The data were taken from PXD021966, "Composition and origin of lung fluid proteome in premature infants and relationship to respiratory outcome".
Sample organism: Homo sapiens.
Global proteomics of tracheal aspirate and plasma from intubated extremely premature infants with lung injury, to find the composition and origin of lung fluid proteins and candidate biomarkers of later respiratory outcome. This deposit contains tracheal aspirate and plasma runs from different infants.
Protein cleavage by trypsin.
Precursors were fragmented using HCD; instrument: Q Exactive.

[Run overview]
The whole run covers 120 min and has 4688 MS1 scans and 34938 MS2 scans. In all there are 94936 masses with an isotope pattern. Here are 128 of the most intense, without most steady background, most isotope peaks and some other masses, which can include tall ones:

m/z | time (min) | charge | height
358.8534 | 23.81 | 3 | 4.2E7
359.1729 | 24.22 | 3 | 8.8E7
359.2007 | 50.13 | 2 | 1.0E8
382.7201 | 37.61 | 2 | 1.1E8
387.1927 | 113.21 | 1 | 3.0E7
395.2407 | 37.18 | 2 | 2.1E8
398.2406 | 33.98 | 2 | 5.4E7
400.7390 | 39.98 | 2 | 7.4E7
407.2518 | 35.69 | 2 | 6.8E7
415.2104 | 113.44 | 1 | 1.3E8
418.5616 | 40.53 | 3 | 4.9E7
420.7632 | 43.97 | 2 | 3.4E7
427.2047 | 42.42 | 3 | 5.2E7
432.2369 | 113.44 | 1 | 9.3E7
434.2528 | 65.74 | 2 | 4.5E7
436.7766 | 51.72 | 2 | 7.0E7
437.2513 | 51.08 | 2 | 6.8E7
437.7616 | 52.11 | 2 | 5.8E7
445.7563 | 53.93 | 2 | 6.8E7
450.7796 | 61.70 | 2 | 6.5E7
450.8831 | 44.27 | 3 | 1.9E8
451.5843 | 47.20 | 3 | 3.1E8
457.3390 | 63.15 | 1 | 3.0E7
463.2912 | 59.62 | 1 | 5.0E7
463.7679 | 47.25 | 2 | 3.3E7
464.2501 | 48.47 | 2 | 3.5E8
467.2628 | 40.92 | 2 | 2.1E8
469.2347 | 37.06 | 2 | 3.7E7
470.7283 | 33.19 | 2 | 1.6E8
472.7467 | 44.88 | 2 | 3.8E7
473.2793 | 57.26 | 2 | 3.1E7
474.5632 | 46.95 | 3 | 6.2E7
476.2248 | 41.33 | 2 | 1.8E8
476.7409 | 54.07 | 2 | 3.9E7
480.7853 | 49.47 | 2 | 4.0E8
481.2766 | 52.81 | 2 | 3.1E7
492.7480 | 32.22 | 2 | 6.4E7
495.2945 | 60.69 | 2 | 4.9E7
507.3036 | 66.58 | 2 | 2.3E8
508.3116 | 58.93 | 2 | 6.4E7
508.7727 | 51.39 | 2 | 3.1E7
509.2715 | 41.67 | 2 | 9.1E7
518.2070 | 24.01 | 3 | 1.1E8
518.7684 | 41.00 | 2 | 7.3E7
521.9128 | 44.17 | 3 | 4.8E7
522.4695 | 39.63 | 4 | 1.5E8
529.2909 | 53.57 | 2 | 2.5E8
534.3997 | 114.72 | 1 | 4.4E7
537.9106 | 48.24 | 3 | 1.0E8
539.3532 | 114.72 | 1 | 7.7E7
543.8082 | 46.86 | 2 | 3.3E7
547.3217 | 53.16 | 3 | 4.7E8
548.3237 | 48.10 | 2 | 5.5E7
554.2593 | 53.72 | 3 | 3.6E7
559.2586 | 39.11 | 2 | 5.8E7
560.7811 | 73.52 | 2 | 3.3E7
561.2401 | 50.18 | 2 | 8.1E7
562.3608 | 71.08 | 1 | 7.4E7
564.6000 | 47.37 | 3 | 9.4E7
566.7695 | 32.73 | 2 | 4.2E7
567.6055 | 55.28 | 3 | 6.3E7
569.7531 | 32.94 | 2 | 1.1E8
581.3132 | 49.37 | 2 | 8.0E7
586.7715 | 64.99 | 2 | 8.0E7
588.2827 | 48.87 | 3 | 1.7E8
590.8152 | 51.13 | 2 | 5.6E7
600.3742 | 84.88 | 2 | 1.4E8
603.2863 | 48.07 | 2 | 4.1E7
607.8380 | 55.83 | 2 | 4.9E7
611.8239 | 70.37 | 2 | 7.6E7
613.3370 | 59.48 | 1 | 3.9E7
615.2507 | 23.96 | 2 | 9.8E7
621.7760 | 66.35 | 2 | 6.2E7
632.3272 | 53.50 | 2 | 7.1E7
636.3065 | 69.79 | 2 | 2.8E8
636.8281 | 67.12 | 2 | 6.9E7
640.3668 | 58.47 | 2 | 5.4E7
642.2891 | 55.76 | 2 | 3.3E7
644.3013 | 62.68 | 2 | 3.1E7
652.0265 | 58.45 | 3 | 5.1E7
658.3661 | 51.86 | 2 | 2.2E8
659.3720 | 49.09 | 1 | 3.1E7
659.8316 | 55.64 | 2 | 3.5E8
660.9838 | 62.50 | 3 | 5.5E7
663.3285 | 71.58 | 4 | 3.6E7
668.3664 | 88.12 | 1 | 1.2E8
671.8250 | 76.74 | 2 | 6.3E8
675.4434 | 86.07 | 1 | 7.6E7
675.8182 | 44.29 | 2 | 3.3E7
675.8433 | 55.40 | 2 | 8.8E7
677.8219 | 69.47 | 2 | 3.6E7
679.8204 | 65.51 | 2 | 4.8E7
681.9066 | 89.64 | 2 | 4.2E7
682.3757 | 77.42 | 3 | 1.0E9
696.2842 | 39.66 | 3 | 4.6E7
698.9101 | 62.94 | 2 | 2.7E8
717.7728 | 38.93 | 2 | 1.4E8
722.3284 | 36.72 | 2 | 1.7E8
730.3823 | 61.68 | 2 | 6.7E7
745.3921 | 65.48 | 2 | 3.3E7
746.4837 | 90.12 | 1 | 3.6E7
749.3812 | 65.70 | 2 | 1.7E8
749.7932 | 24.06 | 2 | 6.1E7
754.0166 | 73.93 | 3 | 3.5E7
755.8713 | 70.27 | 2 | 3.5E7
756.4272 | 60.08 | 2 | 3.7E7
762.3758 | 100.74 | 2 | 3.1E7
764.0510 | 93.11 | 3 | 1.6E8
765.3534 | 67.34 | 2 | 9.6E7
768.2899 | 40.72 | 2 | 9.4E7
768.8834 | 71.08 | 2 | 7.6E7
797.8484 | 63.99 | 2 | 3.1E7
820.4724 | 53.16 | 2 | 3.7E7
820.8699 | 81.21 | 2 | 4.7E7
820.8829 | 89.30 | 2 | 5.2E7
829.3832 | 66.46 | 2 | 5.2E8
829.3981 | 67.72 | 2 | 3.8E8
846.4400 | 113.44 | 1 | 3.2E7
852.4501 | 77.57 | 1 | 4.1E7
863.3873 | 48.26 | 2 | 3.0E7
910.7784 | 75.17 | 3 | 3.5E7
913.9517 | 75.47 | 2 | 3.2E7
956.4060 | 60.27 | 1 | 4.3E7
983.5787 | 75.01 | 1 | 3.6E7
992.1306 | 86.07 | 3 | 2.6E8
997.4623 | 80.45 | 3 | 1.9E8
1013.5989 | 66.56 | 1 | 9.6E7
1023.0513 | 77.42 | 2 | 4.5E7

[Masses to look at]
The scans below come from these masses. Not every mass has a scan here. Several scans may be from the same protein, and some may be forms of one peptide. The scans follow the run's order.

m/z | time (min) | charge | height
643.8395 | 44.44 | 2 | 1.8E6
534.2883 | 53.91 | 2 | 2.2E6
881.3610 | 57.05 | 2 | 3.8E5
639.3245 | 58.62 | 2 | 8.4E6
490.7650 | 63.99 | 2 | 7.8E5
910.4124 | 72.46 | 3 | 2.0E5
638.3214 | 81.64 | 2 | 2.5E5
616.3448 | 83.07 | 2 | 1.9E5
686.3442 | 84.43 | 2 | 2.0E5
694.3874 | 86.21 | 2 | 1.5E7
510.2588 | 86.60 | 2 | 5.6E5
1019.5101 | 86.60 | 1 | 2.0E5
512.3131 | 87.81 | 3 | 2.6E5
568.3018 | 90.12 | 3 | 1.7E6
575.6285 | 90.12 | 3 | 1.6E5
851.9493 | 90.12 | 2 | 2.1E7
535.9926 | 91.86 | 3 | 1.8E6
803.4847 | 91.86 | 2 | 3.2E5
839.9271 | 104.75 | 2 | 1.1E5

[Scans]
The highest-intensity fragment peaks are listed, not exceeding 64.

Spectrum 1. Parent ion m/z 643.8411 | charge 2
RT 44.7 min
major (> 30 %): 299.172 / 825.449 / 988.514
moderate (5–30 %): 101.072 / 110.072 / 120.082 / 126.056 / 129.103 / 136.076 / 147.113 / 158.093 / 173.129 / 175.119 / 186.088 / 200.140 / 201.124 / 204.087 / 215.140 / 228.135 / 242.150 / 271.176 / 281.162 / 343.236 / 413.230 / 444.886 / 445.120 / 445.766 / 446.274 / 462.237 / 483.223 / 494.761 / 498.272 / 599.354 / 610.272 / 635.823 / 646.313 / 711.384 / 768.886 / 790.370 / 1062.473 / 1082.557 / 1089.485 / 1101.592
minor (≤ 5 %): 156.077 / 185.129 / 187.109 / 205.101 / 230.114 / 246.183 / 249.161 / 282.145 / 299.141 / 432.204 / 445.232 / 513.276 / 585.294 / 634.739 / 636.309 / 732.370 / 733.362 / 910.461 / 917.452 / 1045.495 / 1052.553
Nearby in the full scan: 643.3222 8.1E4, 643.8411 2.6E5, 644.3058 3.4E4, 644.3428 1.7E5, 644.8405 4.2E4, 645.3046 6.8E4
Putative peptide: NALYPEGQAPVK (confidence 99%)
Peak labels: 101.072: imm. Q | 129.103: y1-H2O | 136.076: imm. Y | 147.113: y1 | 158.093: a2 | 185.129: internal AL | 186.088: b2 | 246.183: y2 | 271.176: a3 | 281.162: b3-H2O | 282.145: b3-NH3 | 299.172: b3 | 343.236: y3 | 413.230: y8^2 | 462.237: b4 | 483.223: internal PEGQA | 494.761: y9^2 | 599.354: y6 | 825.449: y8 | 988.514: y9 | 1101.592: y10

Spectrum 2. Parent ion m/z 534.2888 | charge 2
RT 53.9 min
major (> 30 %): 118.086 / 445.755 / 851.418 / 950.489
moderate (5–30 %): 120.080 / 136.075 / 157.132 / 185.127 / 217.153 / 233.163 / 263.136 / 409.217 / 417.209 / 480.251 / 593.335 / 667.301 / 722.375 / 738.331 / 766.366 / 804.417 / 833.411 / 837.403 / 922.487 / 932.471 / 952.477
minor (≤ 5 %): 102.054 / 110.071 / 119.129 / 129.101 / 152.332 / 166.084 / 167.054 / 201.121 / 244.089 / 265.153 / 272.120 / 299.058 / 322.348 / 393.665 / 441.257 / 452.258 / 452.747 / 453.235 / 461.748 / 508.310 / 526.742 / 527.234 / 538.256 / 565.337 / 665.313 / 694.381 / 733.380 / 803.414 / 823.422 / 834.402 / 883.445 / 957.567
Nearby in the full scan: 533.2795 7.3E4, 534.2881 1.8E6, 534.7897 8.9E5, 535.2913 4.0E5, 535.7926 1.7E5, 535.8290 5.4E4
Putative peptide: ALTGHLEEVV (confidence 99%)
Peak labels: 102.054: imm. E | 110.071: imm. H | 118.086: y1 | 157.132: a2 | 185.127: b2 | 217.153: y2 | 409.217: internal LTGH | 417.209: b8-H2O^2 | 452.258: a5 | 480.251: b5 | 565.337: a6 | 593.335: b6 | 694.381: a7 | 722.375: b7 | 823.422: a8 | 833.411: b8-H2O | 851.418: b8 | 883.445: y8 | 922.487: a9 | 932.471: b9-H2O | 950.489: b9

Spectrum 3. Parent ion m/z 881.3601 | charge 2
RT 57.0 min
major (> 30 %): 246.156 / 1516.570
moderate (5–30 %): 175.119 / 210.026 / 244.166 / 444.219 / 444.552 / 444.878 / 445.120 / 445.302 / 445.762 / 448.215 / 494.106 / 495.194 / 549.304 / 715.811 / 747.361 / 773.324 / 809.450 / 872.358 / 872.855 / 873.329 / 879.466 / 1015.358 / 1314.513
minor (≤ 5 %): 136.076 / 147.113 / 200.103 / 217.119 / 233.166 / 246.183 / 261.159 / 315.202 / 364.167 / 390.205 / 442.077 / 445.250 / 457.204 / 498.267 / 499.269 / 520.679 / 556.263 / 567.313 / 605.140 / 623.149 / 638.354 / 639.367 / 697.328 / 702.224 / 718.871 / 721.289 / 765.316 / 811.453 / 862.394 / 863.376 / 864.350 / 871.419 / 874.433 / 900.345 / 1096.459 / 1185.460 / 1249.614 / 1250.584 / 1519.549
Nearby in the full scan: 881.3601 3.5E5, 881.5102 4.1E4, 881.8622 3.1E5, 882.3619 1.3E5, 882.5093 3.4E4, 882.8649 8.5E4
Putative peptide: not identified

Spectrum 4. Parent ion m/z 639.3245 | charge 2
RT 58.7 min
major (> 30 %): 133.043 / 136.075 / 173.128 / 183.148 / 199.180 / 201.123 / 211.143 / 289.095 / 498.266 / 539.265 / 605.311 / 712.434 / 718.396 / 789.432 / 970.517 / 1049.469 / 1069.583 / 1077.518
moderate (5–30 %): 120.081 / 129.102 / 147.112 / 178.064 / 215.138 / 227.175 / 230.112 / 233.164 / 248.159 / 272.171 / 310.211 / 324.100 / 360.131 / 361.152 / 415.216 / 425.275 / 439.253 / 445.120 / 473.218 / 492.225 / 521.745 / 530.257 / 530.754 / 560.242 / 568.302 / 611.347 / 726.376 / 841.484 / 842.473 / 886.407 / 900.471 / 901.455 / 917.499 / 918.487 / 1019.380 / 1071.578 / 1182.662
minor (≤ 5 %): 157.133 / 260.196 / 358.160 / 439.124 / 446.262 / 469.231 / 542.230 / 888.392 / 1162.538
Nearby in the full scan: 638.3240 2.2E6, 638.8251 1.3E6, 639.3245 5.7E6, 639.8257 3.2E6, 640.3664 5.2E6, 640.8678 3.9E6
Putative peptide: SLC(+57.02)QAILDETK (confidence 99%)
Peak labels: 129.102: y1-H2O | 133.043: imm. C(cam) | 147.112: y1 | 173.128: a2 | 201.123: b2 | 248.159: y2 | 358.160: internal LDE | 360.131: internal C(+57.02)QA | 361.152: b3 | 473.218: internal LC(+57.02)QA | 492.225: y4 | 530.257: y9-H2O^2 | 530.754: y9-NH3^2 | 539.265: y9^2 | 542.230: b5-H2O | 560.242: b5 | 605.311: y5 | 718.396: y6 | 789.432: y7 | 900.471: y8-NH3 | 917.499: y8 | 1077.518: y9

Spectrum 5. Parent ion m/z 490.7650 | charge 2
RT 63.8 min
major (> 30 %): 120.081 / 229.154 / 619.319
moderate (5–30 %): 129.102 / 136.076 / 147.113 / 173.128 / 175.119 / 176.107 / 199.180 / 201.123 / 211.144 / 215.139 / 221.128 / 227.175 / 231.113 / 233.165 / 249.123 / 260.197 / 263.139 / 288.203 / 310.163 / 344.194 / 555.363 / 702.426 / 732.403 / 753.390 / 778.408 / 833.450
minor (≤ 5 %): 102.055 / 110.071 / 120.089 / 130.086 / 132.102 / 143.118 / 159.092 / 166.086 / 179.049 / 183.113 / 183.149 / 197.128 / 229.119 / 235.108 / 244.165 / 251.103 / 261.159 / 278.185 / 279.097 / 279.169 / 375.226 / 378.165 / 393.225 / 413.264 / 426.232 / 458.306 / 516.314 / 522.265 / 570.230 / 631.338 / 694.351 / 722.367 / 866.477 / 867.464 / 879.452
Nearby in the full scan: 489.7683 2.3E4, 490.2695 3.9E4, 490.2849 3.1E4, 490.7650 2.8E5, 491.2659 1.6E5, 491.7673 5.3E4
Putative peptide: FTIPEAFR (confidence 99%)
Peak labels: 102.055: imm. E | 120.081: imm. F | 175.119: y1 | 183.149: internal IP-CO | 197.128: internal TI-H2O | 211.144: internal IP | 215.139: internal TI | 221.128: a2 | 231.113: b2-H2O | 249.123: b2 | 310.163: y5^2 | 344.194: b3-H2O | 393.225: y3 | 522.265: y4 | 619.319: y5 | 732.403: y6 | 833.450: y7

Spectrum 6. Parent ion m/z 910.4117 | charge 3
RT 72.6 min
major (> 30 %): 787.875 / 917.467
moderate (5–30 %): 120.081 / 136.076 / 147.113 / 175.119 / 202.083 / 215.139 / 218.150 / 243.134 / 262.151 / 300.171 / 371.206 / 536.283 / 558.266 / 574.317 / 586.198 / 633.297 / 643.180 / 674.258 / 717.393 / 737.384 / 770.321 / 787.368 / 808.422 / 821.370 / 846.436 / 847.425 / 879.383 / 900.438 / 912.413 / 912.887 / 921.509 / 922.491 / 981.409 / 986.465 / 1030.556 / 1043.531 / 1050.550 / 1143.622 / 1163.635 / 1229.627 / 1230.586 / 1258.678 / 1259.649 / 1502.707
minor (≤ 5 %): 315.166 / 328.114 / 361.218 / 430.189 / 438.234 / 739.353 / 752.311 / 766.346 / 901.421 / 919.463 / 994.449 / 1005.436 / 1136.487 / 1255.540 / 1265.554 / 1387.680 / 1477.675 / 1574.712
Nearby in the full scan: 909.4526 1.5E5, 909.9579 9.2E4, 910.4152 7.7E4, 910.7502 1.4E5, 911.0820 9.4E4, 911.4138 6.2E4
Putative peptide: REEFASTC(+57.02)PDDEEIELAYEQVAK (confidence 99%)
Peak labels: 120.081: imm. F | 136.076: imm. Y | 147.113: y1 | 218.150: y2 | 328.114: internal PDD | 574.317: y5 | 586.198: internal PDDEE | 633.297: b5 | 737.384: y6 | 808.422: y7 | 821.370: b7 | 921.509: y8 | 981.409: b8 | 1005.436: y17^2 | 1050.550: y9 | 1163.635: y10

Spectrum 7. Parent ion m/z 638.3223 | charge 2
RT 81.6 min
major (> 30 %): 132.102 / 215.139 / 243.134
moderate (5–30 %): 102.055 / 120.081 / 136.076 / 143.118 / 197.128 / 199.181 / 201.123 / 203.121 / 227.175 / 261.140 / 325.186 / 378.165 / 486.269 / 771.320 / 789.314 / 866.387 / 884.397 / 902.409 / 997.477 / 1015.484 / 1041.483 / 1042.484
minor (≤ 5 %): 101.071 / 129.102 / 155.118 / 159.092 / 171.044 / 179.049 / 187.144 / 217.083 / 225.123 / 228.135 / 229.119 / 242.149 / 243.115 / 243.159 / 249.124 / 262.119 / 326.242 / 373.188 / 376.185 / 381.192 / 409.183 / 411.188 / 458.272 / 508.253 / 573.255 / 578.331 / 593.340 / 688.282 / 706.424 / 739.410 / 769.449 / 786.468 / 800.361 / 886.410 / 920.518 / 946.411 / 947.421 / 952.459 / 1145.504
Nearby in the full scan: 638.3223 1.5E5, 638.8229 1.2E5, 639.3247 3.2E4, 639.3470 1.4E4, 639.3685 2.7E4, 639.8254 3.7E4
Putative peptide: GLGTDEDTLIEI (confidence 99%)
Peak labels: 102.055: imm. E | 132.102: y1 | 143.118: a2 | 187.144: internal TL-CO | 197.128: internal TL-H2O | 199.181: internal LI-CO | 215.139: internal TL | 217.083: internal TD | 227.175: internal LI | 228.135: b3 | 243.134: y2-H2O | 261.140: y2 | 573.255: b6 | 688.282: b7 | 771.320: b8-H2O | 789.314: b8 | 884.397: b9-H2O | 902.409: b9 | 997.477: b10-H2O | 1015.484: b10

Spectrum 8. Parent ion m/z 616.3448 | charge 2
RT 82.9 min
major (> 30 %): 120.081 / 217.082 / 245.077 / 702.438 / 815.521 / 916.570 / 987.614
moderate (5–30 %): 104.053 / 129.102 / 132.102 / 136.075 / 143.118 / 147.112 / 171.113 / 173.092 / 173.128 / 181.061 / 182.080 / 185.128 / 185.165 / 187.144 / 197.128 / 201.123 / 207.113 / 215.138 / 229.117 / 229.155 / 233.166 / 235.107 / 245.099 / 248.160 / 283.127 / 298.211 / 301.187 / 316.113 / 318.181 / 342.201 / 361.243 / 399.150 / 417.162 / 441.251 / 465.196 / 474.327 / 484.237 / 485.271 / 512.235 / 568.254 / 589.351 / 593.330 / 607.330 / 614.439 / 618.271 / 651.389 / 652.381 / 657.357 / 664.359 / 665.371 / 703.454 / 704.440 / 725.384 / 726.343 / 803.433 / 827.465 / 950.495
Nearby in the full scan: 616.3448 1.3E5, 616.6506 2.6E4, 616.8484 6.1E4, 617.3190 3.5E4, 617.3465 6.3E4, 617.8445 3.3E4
Putative peptide: DEATIIDILTK (confidence 99%)
Peak labels: 129.102: y1-H2O | 147.112: y1 | 173.092: internal AT | 187.144: internal TI-CO | 197.128: internal TI-H2O | 201.123: internal ID-CO | 215.138: internal TI | 217.082: a2 | 229.117: internal ID | 245.077: b2 | 248.160: y2 | 316.113: b3 | 342.201: internal IID | 361.243: y3 | 399.150: b4-H2O | 417.162: b4 | 474.327: y4 | 512.235: b5-H2O | 589.351: y5 | 607.330: precursor-H2O^2 | 702.438: y6 | 815.521: y7 | 916.570: y8 | 987.614: y9

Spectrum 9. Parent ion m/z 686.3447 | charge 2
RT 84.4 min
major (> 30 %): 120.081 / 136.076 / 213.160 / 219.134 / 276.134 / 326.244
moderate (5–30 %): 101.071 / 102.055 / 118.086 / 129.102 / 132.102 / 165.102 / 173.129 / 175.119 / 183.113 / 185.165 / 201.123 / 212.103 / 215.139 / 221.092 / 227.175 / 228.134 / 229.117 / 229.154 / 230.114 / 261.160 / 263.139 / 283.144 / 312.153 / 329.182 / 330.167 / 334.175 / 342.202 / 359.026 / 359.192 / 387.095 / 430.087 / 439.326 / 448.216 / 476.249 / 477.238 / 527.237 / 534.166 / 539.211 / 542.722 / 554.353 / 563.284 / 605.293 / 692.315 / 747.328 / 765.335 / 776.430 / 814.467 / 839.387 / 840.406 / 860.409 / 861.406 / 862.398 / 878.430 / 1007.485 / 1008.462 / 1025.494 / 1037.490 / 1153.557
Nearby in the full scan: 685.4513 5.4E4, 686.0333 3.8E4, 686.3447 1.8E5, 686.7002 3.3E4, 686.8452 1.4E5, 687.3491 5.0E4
Putative peptide: YGINTTDIFQTV (confidence 99%)
Peak labels: 101.071: imm. Q | 118.086: y1 | 120.081: imm. F | 136.076: imm. Y | 201.123: y2-H2O | 212.103: internal QT-H2O | 219.134: y2 | 221.092: b2 | 228.134: internal IN | 229.117: internal DI | 230.114: internal QT | 261.160: internal IF | 276.134: internal FQ | 329.182: y3-H2O | 330.167: y3-NH3 | 334.175: b3 | 448.216: b4 | 476.249: y4-H2O | 477.238: y4-NH3 | 747.328: b7-H2O | 765.335: b7 | 860.409: b8-H2O | 861.406: b8-NH3 | 878.430: b8 | 1007.485: b9-H2O | 1008.462: b9-NH3 | 1025.494: b9 | 1153.557: b10

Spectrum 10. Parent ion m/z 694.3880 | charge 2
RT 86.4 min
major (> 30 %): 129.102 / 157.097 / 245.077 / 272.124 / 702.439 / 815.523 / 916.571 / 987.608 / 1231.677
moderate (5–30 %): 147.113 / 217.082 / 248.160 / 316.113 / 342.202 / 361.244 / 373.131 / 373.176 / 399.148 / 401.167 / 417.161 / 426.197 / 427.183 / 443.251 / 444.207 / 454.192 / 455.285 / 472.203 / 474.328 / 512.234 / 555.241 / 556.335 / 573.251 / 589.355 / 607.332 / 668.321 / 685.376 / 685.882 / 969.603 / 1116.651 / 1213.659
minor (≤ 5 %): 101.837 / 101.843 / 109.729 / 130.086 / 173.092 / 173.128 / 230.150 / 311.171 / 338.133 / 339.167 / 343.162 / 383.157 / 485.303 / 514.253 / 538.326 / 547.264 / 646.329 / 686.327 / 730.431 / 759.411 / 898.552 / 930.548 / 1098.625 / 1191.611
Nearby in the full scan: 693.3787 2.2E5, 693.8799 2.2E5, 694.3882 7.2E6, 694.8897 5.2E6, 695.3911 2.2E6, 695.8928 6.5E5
Relative to scan 8, this peptide measures about 156.09 Da heavier. Recurring here: that scan's y2, y3, y4, y5, y6, y7, y8 and y9. Moved by the same mass: that scan's b2 to 401.167 (b4 here), b3 to 472.203 (b5 here), b4 to 573.251 (b6 here).
Putative peptide: GVDEATIIDILTK (confidence 99%)
Peak labels: 129.102: a2 | 130.086: y1-NH3 | 147.113: y1 | 157.097: b2 | 173.092: internal AT | 217.082: internal DE-CO | 230.150: y2-H2O | 245.077: internal DE | 248.160: y2 | 272.124: b3 | 316.113: internal DEA | 342.202: internal IID | 361.244: y3 | 383.157: b4-H2O | 401.167: b4 | 417.161: internal DEAT | 443.251: internal TIID | 444.207: a5 | 454.192: b5-H2O | 455.285: internal IIDI | 472.203: b5 | 474.328: y4 | 485.303: y9-H2O^2 | 555.241: b6-H2O | 573.251: b6 | 589.355: y5 | 607.332: y11-H2O^2 | 668.321: b7-H2O | 685.376: precursor-H2O^2 | 685.882: precursor-H2O^2 M+1 | 702.439: y6 | 815.523: y7 | 898.552: y8-H2O | 916.571: y8 | 969.603: y9-H2O | 987.608: y9 | 1116.651: y10 | 1213.659: y11-H2O | 1231.677: y11

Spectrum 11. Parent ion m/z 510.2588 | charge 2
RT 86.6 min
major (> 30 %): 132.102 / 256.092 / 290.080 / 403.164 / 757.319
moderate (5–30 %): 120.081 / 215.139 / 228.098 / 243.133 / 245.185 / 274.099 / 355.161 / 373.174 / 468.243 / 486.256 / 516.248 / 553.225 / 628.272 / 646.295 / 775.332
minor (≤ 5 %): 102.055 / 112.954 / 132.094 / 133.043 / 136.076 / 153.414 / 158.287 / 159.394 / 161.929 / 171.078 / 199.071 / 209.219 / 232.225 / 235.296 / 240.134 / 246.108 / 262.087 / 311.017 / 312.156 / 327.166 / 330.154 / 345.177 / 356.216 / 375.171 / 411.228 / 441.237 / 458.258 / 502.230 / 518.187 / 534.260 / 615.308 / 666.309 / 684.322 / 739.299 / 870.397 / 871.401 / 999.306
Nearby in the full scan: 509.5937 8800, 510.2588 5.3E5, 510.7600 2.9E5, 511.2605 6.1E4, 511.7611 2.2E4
Putative peptide: DGTVLC(+57.02)ELI (confidence 99%)
Peak labels: 102.055: imm. E | 132.102: y1 | 133.043: imm. C(cam) | 215.139: internal EL-CO | 243.133: internal EL | 245.185: y2 | 246.108: a3 | 256.092: b3-H2O | 262.087: internal C(+57.02)E-CO | 274.099: b3 | 290.080: internal C(+57.02)E | 345.177: a4 | 355.161: b4-H2O | 356.216: y3-H2O | 373.174: b4 | 403.164: internal LC(+57.02)E | 458.258: a5 | 468.243: b5-H2O | 486.256: b5 | 502.230: internal VLC(+57.02)E | 516.248: y4-H2O | 534.260: y4 | 628.272: b6-H2O | 646.295: b6 | 757.319: b7-H2O | 775.332: b7 | 870.397: b8-H2O | 871.401: b8-H2O M+1

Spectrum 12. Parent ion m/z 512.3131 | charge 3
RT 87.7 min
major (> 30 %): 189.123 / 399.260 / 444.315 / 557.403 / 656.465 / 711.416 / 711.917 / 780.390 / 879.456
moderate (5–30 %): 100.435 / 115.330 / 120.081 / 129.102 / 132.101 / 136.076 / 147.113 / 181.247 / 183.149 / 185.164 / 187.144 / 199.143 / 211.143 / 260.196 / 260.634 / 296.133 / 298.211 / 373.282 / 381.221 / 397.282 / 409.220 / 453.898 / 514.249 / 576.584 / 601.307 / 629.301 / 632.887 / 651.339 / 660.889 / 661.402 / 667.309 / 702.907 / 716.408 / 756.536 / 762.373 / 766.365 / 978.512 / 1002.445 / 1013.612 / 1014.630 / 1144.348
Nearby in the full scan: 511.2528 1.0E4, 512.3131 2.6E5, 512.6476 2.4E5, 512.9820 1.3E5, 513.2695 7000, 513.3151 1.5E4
Putative peptide: LTGHLEEVVLALLK (confidence 99%)
Peak labels: 129.102: y1-H2O | 147.113: y1 | 187.144: y3^2 | 199.143: internal VV | 260.196: y2 | 296.133: internal TGH | 298.211: internal LAL | 373.282: y3 | 381.221: a4 | 397.282: internal VLAL | 409.220: b4 | 444.315: y4 | 557.403: y5 | 651.339: b6 | 656.465: y6 | 660.889: y12^2 | 702.907: y13-NH3^2 | 711.416: y13^2 | 711.917: y13^2 M+1 | 762.373: b7-H2O | 780.390: b7 | 879.456: b8 | 978.512: b9 | 1013.612: y9

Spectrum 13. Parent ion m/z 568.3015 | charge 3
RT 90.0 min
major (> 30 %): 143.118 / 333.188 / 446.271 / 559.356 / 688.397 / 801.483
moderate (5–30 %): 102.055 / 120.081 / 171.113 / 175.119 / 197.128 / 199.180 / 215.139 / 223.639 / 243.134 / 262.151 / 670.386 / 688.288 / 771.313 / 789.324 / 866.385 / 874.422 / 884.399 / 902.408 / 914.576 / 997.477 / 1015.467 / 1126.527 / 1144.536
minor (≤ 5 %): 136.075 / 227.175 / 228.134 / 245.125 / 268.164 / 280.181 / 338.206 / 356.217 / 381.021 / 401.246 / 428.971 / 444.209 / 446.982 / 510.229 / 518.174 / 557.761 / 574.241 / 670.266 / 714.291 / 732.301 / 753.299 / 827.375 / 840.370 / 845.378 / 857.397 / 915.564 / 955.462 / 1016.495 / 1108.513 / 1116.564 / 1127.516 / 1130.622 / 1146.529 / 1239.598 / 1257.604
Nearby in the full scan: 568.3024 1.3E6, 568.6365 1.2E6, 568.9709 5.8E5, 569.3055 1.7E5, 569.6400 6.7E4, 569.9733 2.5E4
Relative to scan 7, the neutral mass is about 427.25 Da heavier. Recurring here: scan 7's b3, b8 and b9. Shifted by that mass: scan 7's y1 to 559.356 (y5 here), y2 to 688.397 (y6 here).
Putative peptide: GLGTDEDTLIEILASR (confidence 99%)
Peak labels: 102.055: imm. E | 143.118: a2 | 171.113: b2 | 175.119: y1 | 197.128: internal TL-H2O | 199.180: internal LI-CO | 215.139: internal TL | 223.639: y4^2 | 227.175: internal LI | 228.134: b3 | 243.134: internal IE | 245.125: y2-NH3 | 262.151: y2 | 280.181: y5^2 | 333.188: y3 | 338.206: internal LIE-H2O | 356.217: internal LIE | 401.246: y7^2 | 444.209: b5 | 446.271: y4 | 559.356: y5 | 670.266: b7-H2O | 670.386: y6-H2O | 688.397: y6 | 771.313: b8-H2O | 789.324: b8 | 801.483: y7 | 884.399: b9-H2O | 902.408: b9 | 997.477: b10-H2O | 1126.527: b11-H2O | 1144.536: b11 | 1239.598: b12-H2O

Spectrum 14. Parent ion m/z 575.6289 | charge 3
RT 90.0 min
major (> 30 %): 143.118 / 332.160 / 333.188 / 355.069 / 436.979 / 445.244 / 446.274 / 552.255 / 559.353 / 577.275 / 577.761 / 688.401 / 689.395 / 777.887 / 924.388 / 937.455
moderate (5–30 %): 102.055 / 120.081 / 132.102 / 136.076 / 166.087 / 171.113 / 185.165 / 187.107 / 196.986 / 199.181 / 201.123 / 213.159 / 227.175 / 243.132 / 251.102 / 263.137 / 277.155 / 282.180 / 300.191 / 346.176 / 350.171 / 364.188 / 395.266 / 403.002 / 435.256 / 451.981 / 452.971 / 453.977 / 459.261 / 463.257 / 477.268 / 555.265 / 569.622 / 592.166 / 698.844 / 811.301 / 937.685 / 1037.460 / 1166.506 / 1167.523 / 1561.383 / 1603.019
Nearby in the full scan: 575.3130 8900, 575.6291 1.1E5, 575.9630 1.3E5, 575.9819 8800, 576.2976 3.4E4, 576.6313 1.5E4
Against scan 13, this peptide measures about 21.98 Da heavier. The peaks in common include that scan's b2, y3, y4, y5 and y6. Moved by the same mass: scan 13's b8 to 811.301, b9 to 924.388, b11 to 1166.506.
Putative peptide: GLGTDEDTLIEILASR plus a sodium ion in place of a proton (+21.982 Da), site not determined (confidence 90%)
Peak labels: 102.055: imm. E | 143.118: a2 | 171.113: b2 | 333.188: y3 | 446.274: y4 | 559.353: y5 | 569.622: precursor-H2O^3 | 688.401: y6 | 698.844: y12^2 | 777.887: y14^2 | 811.301: b8 | 924.388: b9 | 1037.460: b10 | 1166.506: b11

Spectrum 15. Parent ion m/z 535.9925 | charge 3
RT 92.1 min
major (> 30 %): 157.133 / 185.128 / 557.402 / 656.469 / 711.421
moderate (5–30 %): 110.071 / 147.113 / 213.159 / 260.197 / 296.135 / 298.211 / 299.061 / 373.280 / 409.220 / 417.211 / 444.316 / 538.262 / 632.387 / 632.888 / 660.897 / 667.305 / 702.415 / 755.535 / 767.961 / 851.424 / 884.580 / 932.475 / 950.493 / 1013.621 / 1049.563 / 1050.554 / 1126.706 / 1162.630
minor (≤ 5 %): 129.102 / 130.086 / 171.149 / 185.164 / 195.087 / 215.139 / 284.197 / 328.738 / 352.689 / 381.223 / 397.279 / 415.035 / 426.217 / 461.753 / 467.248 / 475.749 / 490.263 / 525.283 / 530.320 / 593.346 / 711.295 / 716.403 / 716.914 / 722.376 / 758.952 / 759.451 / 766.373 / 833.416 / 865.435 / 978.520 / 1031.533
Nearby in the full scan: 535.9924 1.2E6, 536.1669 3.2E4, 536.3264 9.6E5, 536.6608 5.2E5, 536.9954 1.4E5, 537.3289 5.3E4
Compared with scan 12, the neutral mass is about 71.04 Da heavier. Recurring here: scan 12's y2, y3, y4, y5, y6, y9, y12^2 and y13^2. Shifted by that mass: that scan's b6 to 722.376 (b7 here), b7 to 851.424 (b8 here), b8 to 950.493 (b9 here), b9 to 1049.563 (b10 here).
Putative peptide: ALTGHLEEVVLALLK (confidence 99%)
Peak labels: 110.071: imm. H | 129.102: y1-H2O | 130.086: y1-NH3 | 147.113: y1 | 157.133: a2 | 185.128: b2 | 185.164: internal VL-CO | 195.087: internal GH | 213.159: internal VL | 215.139: internal LT | 260.197: y2 | 284.197: internal VLA | 296.135: internal TGH | 298.211: internal LAL | 328.738: y6^2 | 352.689: b7-H2O^2 | 373.280: y3 | 397.279: internal VLAL | 409.220: internal LTGH | 417.211: b8-H2O^2 | 426.217: b8^2 | 444.316: y4 | 475.749: b9^2 | 525.283: b10^2 | 530.320: precursor-NH3^3 | 557.402: y5 | 632.387: y11^2 | 632.888: y11^2 M+1 | 656.469: y6 | 660.897: y12^2 | 702.415: y13-H2O^2 | 711.421: y13^2 | 722.376: b7 | 755.535: y7 | 758.952: y14-H2O^2 | 759.451: y14-NH3^2 | 767.961: y14^2 | 833.416: b8-H2O | 851.424: b8 | 884.580: y8 | 932.475: b9-H2O | 950.493: b9 | 1013.621: y9 | 1049.563: b10 | 1126.706: y10

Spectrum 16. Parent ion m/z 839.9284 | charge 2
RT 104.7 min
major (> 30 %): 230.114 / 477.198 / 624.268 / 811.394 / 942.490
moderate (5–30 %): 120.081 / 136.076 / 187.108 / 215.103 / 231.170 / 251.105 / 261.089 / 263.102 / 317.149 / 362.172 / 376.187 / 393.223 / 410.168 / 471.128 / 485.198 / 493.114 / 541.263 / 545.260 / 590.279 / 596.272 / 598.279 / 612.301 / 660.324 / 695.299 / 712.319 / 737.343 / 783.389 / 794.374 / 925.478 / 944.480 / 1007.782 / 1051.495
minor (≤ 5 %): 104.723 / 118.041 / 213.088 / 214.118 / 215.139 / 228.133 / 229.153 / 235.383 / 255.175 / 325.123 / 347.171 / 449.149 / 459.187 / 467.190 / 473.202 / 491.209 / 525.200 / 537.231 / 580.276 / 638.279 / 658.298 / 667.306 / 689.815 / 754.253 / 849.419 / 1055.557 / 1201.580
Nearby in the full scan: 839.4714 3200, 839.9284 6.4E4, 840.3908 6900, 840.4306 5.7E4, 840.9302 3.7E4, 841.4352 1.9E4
Putative peptide: DVFDFIPGSDQLNVI (confidence 65%)
Peak labels: 120.081: imm. F | 187.108: a2 | 214.118: internal NV | 215.103: b2 | 228.133: internal LN | 231.170: y2 | 263.102: internal FD | 362.172: b3 | 376.187: internal DFI | 410.168: internal FDF | 459.187: b4-H2O | 477.198: b4 | 485.198: internal PGSDQ | 596.272: a5 | 598.279: internal PGSDQL | 624.268: b5 | 737.343: b6 | 942.490: y9

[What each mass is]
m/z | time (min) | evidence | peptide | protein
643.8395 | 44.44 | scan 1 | NALYPEGQAPVK | TAGLN2
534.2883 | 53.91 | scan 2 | ALTGHLEEVV | ANXA1
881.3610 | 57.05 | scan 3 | unknown | -
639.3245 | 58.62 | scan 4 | SLC(+57.02)QAILDETK | ANXA1
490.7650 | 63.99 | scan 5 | FTIPEAFR | CLIC1
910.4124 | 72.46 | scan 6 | REEFASTC(+57.02)PDDEEIELAYEQVAK | CLIC1
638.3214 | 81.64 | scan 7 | GLGTDEDTLIEI | ANXA1
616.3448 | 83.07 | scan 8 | DEATIIDILTK | ANXA1
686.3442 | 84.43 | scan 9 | YGINTTDIFQTV | TAGLN2
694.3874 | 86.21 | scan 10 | GVDEATIIDILTK | ANXA1
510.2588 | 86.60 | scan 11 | DGTVLC(+57.02)ELI | TAGLN2
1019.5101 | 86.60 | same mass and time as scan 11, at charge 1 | DGTVLC(+57.02)ELI | TAGLN2
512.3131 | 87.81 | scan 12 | LTGHLEEVVLALLK | ANXA1
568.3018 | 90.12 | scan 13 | GLGTDEDTLIEILASR | ANXA1
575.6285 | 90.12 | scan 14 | GLGTDEDTLIEILASR plus a sodium ion in place of a proton (+21.982 Da), site not determined | ANXA1
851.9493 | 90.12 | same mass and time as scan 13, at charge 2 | GLGTDEDTLIEILASR | ANXA1
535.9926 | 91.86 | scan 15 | ALTGHLEEVVLALLK | ANXA1
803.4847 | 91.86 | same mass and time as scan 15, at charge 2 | ALTGHLEEVVLALLK | ANXA1
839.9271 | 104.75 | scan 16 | DVFDFIPGSDQLNVI (uncertain) | COL6A1, if the peptide is right

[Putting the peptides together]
- Scans 1, 9 and 11: 3 peptides of Transgelin-2 (TAGLN2, P37802). These scans cover residues 58-78 and 103-114 of its 199 residues.
- Scans 2, 4, 7, 8, 10, 12, 13, 14 and 15: 8 peptides of Annexin A1 (ANXA1, P04083). These scans cover residues 59-71, 99-113, 129-144 and 322-332 of its 346 residues.
- Scans 5 and 6: 2 peptides of Chloride intracellular channel protein 1 (CLIC1, O00299). These scans cover residues 197-204 and 216-238 of its 241 residues.